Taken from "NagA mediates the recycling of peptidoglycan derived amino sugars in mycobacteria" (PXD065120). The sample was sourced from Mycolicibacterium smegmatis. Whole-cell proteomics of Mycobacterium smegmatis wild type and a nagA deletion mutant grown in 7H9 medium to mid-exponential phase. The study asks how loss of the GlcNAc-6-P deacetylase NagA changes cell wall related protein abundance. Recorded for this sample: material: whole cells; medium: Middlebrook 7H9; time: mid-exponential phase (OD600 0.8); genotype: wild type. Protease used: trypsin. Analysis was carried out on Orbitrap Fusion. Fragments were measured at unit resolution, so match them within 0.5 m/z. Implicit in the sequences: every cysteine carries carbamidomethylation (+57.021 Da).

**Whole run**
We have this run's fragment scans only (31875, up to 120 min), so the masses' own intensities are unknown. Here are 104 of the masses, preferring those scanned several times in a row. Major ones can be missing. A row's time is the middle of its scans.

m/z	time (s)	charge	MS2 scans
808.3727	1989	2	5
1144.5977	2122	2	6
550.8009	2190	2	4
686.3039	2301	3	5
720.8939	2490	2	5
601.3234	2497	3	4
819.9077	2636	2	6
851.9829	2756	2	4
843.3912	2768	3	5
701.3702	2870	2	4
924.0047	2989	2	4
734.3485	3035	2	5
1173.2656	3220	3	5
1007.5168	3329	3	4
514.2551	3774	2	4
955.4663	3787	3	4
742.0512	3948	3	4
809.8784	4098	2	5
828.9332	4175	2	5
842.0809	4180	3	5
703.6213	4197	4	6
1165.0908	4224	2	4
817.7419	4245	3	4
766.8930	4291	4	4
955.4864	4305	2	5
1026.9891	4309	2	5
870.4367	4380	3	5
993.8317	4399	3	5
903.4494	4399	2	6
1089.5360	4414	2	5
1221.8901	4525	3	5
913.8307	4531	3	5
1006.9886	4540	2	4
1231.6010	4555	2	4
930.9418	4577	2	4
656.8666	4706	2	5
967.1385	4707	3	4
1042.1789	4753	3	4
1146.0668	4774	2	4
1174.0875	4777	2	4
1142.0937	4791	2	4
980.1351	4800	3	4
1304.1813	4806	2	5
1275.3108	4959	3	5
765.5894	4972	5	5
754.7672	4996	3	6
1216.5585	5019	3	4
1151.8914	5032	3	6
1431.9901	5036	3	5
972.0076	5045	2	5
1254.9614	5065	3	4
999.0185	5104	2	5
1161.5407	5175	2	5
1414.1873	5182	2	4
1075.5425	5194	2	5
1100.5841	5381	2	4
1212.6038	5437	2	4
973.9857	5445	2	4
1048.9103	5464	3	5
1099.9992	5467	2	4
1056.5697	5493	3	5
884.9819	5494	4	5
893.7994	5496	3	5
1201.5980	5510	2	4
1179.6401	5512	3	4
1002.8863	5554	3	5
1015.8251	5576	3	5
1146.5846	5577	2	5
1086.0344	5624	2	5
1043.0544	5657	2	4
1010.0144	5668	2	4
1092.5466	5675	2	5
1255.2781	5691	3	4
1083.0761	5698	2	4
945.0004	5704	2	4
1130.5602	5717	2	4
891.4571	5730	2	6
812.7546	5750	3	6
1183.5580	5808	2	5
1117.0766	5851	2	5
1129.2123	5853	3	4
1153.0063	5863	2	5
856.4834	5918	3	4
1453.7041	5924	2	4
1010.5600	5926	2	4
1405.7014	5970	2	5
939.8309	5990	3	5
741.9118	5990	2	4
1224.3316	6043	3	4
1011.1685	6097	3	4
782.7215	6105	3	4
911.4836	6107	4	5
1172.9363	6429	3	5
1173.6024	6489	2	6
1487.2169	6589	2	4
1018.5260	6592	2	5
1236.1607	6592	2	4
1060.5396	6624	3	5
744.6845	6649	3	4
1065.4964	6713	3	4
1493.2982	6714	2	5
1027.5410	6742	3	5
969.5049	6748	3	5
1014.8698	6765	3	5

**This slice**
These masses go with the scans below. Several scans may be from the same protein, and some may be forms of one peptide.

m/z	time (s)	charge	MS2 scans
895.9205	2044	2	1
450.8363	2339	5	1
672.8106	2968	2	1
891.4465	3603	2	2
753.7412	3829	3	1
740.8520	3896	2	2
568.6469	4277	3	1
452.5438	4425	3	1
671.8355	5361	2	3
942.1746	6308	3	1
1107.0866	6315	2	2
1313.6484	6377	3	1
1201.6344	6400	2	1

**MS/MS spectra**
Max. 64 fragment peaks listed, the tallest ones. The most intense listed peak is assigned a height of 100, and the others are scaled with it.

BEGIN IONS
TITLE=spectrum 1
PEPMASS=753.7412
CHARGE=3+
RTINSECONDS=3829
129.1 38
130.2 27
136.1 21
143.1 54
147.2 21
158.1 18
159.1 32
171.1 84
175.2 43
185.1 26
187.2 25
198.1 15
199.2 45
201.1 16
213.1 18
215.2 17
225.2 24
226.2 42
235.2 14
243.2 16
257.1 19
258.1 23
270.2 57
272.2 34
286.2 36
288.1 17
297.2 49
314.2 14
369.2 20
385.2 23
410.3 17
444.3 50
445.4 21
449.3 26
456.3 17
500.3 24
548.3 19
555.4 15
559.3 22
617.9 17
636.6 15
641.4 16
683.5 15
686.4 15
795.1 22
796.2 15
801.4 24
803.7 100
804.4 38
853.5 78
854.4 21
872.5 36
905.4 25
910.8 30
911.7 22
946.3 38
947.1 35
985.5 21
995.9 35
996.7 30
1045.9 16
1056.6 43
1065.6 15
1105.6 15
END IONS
Peptide matches: {"AVVVADVPGAQPRPDLDDAVVR": "near certain, 99%"}
Protein: Uncharacterized protein (MSMEI_1844, I7G570)
Labelled peaks: 175.2 y1 | 187.2 y3++ | 444.3 y4 | 559.3 y5 | 500.3 y9++ | 803.7 y15++ | 910.8 y17++ | 946.3 y18++ | 995.9 y19++ | 171.1 b2 | 270.2 b3 | 369.2 b4 | 555.4 b6 | 158.1 y1-NH3 | 257.1 y2-NH3 | 143.1 a2 | 445.4 y4 13C

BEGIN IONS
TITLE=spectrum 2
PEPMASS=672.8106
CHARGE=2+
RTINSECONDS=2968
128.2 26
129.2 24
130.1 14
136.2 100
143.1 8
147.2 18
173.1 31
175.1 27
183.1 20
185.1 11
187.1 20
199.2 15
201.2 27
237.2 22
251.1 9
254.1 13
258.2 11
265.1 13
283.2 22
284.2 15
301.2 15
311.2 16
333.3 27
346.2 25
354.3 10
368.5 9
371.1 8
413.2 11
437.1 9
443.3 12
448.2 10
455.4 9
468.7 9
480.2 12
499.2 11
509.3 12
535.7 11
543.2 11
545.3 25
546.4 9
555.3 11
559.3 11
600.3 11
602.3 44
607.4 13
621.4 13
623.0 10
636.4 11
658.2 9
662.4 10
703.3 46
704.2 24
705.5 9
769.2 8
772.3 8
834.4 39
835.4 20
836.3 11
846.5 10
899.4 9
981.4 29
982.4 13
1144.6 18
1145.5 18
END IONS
Peptide matches: {"VTYFMTGPDGEK": "near certain, 99%"}
Protein: Activator of Hsp90 ATPase homologue 1/2-like C-terminal domain-containing protein (MSMEG_6760, A0R731)
Labelled peaks: 147.2 y1 | 333.3 y3 | 448.2 y4 | 545.3 y5 | 602.3 y6 | 703.3 y7 | 834.4 y8 | 981.4 y9 | 1144.6 y10 | 201.2 b2 | 183.1 b2-H2O | 346.2 b3-H2O | 173.1 a2 | 136.2 immonium Y | 546.4 y5 13C | 704.2 y7 13C | 835.4 y8 13C | 982.4 y9 13C

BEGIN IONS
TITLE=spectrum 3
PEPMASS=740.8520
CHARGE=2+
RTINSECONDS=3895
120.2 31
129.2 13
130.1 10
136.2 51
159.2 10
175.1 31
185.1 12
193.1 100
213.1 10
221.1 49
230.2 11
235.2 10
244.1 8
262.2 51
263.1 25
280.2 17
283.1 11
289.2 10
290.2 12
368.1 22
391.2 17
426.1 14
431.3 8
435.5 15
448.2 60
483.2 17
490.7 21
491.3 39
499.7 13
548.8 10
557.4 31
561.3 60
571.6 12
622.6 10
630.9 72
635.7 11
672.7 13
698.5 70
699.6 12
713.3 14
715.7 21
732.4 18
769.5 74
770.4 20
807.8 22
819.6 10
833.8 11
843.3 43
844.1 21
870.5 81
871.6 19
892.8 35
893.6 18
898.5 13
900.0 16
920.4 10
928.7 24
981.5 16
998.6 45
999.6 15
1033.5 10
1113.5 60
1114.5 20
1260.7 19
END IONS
Peptide matches: {"GYFDQTAHLWSR": "near certain, 99%"}
Protein: Acyl-CoA thioesterase (MSMEG_0580, A0QQ02)
Labelled peaks: 175.1 y1 | 262.2 y2 | 448.2 y3 | 561.3 y4 | 698.5 y5 | 769.5 y6 | 870.5 y7 | 998.6 y8 | 499.7 y8++ | 1113.5 y9 | 557.4 y9++ | 1260.7 y10 | 630.9 y10++ | 221.1 b2 | 368.1 b3 | 483.2 b4 | 920.4 b8 | 1033.5 b9 | 244.1 y2-H2O | 431.3 y3-NH3 | 981.5 y8-NH3 | 193.1 a2 | 120.2 immonium F | 136.2 immonium Y | 159.2 immonium W | 699.6 y5 13C | 770.4 y6 13C | 871.6 y7 13C | 999.6 y8 13C | 1114.5 y9 13C

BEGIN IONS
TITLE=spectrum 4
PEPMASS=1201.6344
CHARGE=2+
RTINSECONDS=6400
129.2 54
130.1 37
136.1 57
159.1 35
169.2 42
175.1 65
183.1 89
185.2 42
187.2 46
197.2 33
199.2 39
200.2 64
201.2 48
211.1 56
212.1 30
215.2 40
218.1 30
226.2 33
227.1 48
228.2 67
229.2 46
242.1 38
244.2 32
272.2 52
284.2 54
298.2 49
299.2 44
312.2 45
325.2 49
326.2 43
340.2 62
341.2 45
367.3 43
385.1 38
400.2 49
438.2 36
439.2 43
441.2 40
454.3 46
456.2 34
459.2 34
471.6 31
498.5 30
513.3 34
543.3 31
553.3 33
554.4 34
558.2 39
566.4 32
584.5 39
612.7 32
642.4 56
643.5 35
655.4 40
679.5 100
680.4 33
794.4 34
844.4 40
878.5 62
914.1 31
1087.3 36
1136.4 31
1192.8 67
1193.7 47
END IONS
Peptide matches: {"NNPARPLDFAALTAVGDIFFPR": "very likely, 90%"}
Protein: Acyl-CoA thioesterase (MSMEG_0580, A0QQ02)
Labelled peaks: 175.1 y1 | 272.2 y2 | 566.4 y4 | 679.5 y5 | 794.4 y6 | 553.3 b5 | 878.5 b8 | 211.1 b2-H2O | 298.2 a3 | 1192.8 p-H2O++ | 680.4 y5 13C

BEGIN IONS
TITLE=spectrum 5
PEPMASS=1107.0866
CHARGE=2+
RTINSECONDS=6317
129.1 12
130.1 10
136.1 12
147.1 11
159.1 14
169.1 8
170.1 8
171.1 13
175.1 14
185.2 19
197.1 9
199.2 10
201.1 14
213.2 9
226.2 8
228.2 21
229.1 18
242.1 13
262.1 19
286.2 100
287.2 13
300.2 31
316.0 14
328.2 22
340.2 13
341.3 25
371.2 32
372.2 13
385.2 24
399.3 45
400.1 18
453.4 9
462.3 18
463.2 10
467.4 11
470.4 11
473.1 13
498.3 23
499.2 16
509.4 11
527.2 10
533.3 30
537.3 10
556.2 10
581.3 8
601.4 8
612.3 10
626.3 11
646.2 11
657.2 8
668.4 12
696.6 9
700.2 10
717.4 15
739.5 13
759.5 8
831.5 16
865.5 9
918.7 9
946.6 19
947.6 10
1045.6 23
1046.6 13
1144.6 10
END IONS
Peptide matches: {"VADLVQLNSEVVDNALATVDK": "near certain, 99%"}
Protein: 1,4-alpha-glucan branching enzyme (MSMEG_2349, A0QUV4)
Labelled peaks: 147.1 y1 | 262.1 y2 | 462.3 y4 | 533.3 y5 | 717.4 y7 | 831.5 y8 | 946.6 y9 | 1045.6 y10 | 1144.6 y11 | 171.1 b2 | 286.2 b3 | 399.3 b4 | 498.3 b5 | 626.3 b6 | 739.5 b7 | 129.1 y1-H2O | 371.2 a4 | 470.4 a5 | 947.6 y9 13C | 1046.6 y10 13C

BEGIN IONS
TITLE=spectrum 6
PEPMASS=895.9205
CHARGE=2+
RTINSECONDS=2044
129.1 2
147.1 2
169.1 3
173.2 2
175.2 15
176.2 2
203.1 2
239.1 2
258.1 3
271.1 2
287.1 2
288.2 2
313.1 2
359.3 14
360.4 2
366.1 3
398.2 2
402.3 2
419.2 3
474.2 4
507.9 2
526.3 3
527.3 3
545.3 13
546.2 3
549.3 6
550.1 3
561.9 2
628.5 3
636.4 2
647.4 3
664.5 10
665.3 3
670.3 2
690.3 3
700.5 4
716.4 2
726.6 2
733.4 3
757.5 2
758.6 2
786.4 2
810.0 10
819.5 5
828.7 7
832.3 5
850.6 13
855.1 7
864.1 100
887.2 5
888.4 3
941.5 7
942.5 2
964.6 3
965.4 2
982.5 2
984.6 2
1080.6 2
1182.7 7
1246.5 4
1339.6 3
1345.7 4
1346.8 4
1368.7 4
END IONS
Peptide matches: {"M(+15.99)NSDTERPALDADAIR": "near certain, 99%"}
Protein: biotin--[biotin carboxyl-carrier protein] ligase (birA, I7G4Z9)
Labelled peaks: 175.2 y1 | 288.2 y2 | 359.3 y3 | 474.2 y4 | 545.3 y5 | 941.5 y9 | 549.3 y10++ | 664.5 y12++ | 850.6 b7 | 1246.5 b11 | 271.1 y2-NH3 | 1080.6 y10-NH3 | 832.3 b7-H2O | 360.4 y3 13C | 546.2 y5 13C | 942.5 y9 13C

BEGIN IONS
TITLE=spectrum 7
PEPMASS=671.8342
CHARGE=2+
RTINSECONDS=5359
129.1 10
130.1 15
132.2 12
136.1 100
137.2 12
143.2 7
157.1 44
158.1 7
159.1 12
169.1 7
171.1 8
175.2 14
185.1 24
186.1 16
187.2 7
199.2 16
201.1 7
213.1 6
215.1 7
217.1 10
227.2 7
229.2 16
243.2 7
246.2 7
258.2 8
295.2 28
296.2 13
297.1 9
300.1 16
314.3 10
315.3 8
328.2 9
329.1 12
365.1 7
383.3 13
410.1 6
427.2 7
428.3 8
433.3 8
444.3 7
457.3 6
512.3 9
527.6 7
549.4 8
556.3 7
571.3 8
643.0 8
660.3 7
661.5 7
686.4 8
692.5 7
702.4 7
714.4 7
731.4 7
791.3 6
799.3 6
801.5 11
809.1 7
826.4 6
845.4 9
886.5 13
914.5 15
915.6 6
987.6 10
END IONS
Peptide matches: {"NAGASAGAVNFHAR": "very likely, 90%"}
Protein: DUF6285 domain-containing protein (MSMEI_2023, I7G763)
Labelled peaks: 175.2 y1 | 246.2 y2 | 383.3 y3 | 243.2 b3 | 314.3 b4 | 549.4 b12++ | 157.1 y1-H2O | 229.2 y2-NH3 | 169.1 b2-NH3 | 215.1 a3 | 444.3 a6 | 512.3 b7-NH3 or y4-H2O

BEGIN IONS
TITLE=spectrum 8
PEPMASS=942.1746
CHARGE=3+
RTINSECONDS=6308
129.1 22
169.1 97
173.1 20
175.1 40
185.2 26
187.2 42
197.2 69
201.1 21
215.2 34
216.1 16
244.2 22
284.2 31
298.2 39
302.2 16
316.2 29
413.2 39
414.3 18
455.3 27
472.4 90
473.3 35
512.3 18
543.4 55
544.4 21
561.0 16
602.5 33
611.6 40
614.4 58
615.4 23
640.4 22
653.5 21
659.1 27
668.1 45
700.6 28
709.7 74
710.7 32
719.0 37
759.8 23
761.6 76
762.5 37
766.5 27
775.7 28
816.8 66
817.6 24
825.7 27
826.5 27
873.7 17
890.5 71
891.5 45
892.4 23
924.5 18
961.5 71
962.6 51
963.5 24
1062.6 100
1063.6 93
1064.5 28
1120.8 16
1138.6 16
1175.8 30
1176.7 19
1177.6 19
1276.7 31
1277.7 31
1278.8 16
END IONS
Peptide matches: {"PVTDVKHDLDTLTLTITAEFAAPVTR": "near certain, 99%"}
Protein: Activator of Hsp90 ATPase homologue 1/2-like C-terminal domain-containing protein (MSMEG_6760, A0R731)
Labelled peaks: 175.1 y1 | 472.4 y4 | 543.4 y5 | 614.4 y6 | 890.5 y8 | 961.5 y9 | 1062.6 y10 | 1175.8 y11 | 1276.7 y12 | 197.2 b2 | 298.2 b3 | 413.2 b4 | 512.3 b5 | 640.4 b6 | 561.0 b10++ | 611.6 b11++ | 668.1 b12++ | 825.7 b15++ | 455.3 y4-NH3 | 169.1 a2 | 761.6 y7 or b21+++ | 473.3 y4 13C | 544.4 y5 13C | 615.4 y6 13C | 891.5 y8 13C | 962.6 y9 13C | 1176.7 y11 13C

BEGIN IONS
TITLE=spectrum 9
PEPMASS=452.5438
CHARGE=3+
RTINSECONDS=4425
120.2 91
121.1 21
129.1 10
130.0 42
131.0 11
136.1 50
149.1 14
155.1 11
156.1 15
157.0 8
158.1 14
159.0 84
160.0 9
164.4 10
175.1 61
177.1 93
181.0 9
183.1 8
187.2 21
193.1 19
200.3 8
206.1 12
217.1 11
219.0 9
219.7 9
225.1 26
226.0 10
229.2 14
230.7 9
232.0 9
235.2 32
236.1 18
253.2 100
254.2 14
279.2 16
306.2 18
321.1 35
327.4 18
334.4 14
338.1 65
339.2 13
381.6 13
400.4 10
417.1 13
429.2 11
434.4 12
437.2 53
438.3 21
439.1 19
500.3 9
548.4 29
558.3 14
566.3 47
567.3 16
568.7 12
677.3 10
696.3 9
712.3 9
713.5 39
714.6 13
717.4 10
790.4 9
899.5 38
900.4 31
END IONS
Peptide matches: {"GFDHWFEVYR": "very likely, 90%"}
Protein: 3'-phosphoadenosine 5'-phosphosulfate sulfotransferase (PAPS reductase)/FAD synthetase (MSMEI_1210, I7G3E1)
Labelled peaks: 175.1 y1 | 338.1 y2 | 437.2 y3 | 566.3 y4 | 713.5 y5 | 899.5 y6 | 229.2 b4++ | 790.4 b6 | 158.1 y1-NH3 | 321.1 y2-NH3 | 696.3 y5-NH3 | 177.1 a2 | 429.2 a4 | 120.2 immonium F | 136.1 immonium Y | 159.0 immonium W | 438.3 y3 13C | 567.3 y4 13C | 714.6 y5 13C

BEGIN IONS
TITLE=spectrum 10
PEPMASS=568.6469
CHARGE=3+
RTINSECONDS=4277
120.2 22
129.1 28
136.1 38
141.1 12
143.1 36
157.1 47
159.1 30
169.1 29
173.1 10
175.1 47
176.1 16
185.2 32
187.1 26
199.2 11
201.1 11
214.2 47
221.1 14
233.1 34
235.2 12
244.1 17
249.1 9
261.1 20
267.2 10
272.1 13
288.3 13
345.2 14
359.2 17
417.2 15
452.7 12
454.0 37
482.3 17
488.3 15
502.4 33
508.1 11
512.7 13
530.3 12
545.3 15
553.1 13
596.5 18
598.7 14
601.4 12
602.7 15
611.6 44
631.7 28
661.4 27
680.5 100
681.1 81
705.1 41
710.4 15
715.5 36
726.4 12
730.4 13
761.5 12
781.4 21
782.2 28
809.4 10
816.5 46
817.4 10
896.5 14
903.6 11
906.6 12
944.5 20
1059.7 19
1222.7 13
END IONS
Peptide matches: {"AAAMPASAEYLAILRR": "near certain, 99%"}
Protein: Homoserine kinase (thrB, A0R219)
Labelled peaks: 175.1 y1 | 553.1 y9++ | 596.5 y10++ | 680.5 y12++ | 454.0 y12+++ | 781.4 y14++ | 545.3 y15+++ | 143.1 b2 | 214.2 b3 | 345.2 b4 | 482.3 b10++ | 157.1 y1-H2O | 136.1 immonium Y

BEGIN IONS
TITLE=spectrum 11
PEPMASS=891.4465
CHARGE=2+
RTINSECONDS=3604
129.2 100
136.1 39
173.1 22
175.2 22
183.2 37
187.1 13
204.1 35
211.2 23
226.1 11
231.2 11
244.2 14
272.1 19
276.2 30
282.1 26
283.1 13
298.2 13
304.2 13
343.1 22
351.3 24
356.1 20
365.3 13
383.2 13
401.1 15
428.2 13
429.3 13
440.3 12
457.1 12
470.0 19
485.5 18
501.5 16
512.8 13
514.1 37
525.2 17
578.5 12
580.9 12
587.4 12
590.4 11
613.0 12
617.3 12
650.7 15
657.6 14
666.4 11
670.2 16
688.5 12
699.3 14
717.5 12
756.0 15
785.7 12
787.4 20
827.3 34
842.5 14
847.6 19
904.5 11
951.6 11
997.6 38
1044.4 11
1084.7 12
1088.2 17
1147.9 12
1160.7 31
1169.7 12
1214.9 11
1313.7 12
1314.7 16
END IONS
Peptide matches: {"DGVPLATSHQYVYFKG": "near certain, 99%"}
Protein: Acyl-CoA thioesterase (MSMEG_0580, A0QQ02)
Labelled peaks: 204.1 y2 | 351.3 y3 | 904.5 y7 | 756.0 y13++ | 173.1 b2 | 272.1 b3 | 244.2 a3 | 136.1 immonium Y

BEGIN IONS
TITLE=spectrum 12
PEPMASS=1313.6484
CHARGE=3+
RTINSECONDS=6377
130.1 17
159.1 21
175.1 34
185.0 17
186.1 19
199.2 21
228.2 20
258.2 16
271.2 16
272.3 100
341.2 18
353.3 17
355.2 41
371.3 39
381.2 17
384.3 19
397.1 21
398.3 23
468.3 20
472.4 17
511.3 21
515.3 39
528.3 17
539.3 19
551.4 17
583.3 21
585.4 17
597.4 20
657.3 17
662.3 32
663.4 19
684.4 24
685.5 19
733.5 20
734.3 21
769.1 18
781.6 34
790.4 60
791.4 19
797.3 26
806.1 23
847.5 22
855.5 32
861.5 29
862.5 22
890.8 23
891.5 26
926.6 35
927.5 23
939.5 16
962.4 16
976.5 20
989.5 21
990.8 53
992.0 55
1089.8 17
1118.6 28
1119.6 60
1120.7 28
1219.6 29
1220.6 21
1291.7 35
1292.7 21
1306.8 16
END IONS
Peptide matches: {"LIQLSSEFEGHPDNAAAAVLGGAVVSWTEQAGAFGGEPR": "very likely, 90%"}
Protein: Homoserine kinase (thrB, A0R219)
Labelled peaks: 175.1 y1 | 272.3 y2 | 515.3 y5 | 258.2 y5++ | 662.3 y6 | 733.5 y7 | 790.4 y8 | 861.5 y9 | 989.5 y10 | 1118.6 y11 | 1219.6 y12 | 355.2 b3 | 468.3 b4 | 855.5 b16++ | 926.6 b18++ | 1089.8 b22++ | 384.3 y3-NH3 | 199.2 a2 | 159.1 immonium W | 791.4 y8 13C | 1220.6 y12 13C

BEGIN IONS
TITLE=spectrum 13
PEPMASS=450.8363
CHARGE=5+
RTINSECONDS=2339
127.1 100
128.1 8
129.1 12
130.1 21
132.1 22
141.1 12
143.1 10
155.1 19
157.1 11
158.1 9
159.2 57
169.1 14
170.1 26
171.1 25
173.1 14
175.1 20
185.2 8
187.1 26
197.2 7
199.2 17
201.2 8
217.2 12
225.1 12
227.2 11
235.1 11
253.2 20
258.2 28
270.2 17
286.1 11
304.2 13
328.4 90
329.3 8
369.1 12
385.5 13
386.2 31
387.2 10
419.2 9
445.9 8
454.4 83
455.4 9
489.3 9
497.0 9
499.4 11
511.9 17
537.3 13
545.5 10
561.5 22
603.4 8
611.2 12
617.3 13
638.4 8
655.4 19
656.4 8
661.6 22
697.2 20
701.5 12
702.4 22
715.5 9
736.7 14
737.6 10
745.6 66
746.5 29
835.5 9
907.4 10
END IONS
Peptide matches: {"VWGPPSHPATVVDHDLRPGGR": "near certain, 99%"}
Protein: Activator of Hsp90 ATPase homologue 1/2-like C-terminal domain-containing protein (MSMEG_6760, A0R731)
Labelled peaks: 175.1 y1 | 386.2 y4 | 655.4 y6 | 328.4 y6++ | 907.4 y8 | 454.4 y8++ | 511.9 y9++ | 561.5 y10++ | 611.2 y11++ | 661.6 y12++ | 697.2 y13++ | 745.6 y14++ | 286.1 b2 | 537.3 b5 | 157.1 y1-H2O | 638.4 y6-NH3 | 258.2 a2 | 159.2 immonium W | 387.2 y4 13C | 656.4 y6 13C

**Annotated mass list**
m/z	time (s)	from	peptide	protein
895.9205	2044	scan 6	M(+15.99)NSDTERPALDADAIR	birA
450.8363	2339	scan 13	VWGPPSHPATVVDHDLRPGGR	Activator of Hsp90 ATPase homologue 1/2-like C-terminal domain-containing protein (A0R731)
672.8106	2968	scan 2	VTYFMTGPDGEK	Activator of Hsp90 ATPase homologue 1/2-like C-terminal domain-containing protein (A0R731)
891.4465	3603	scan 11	DGVPLATSHQYVYFKG	Acyl-CoA thioesterase (A0QQ02)
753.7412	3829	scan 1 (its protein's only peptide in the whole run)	AVVVADVPGAQPRPDLDDAVVR	Uncharacterized protein (I7G570) (rests on one peptide)
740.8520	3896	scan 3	GYFDQTAHLWSR	Acyl-CoA thioesterase (A0QQ02)
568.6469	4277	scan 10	AAAMPASAEYLAILRR	thrB
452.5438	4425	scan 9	GFDHWFEVYR	3'-phosphoadenosine 5'-phosphosulfate sulfotransferase (PAPS reductase)/FAD synthetase (I7G3E1)
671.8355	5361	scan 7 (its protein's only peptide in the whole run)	NAGASAGAVNFHAR	DUF6285 domain-containing protein (I7G763) (rests on one peptide)
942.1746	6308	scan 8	PVTDVKHDLDTLTLTITAEFAAPVTR	Activator of Hsp90 ATPase homologue 1/2-like C-terminal domain-containing protein (A0R731)
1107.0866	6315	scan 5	VADLVQLNSEVVDNALATVDK	1,4-alpha-glucan branching enzyme (A0QUV4)
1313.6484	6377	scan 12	LIQLSSEFEGHPDNAAAAVLGGAVVSWTEQAGAFGGEPR	thrB
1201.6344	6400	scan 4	NNPARPLDFAALTAVGDIFFPR	Acyl-CoA thioesterase (A0QQ02)

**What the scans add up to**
- Scans 2, 8 and 13: 3 peptides of Activator of Hsp90 ATPase homologue 1/2-like C-terminal domain-containing protein (MSMEG_6760, A0R731). These scans cover residues 2-27 and 41-73 of its 161 residues.
- Scans 3, 4 and 11: 3 peptides of Acyl-CoA thioesterase (MSMEG_0580, A0QQ02). These scans cover residues 169-190 and 237-264 of its 264 residues.
- Scans 10 and 12: 2 peptides of Homoserine kinase (thrB, A0R219). These scans cover residues 131-169 and 245-260 of its 317 residues.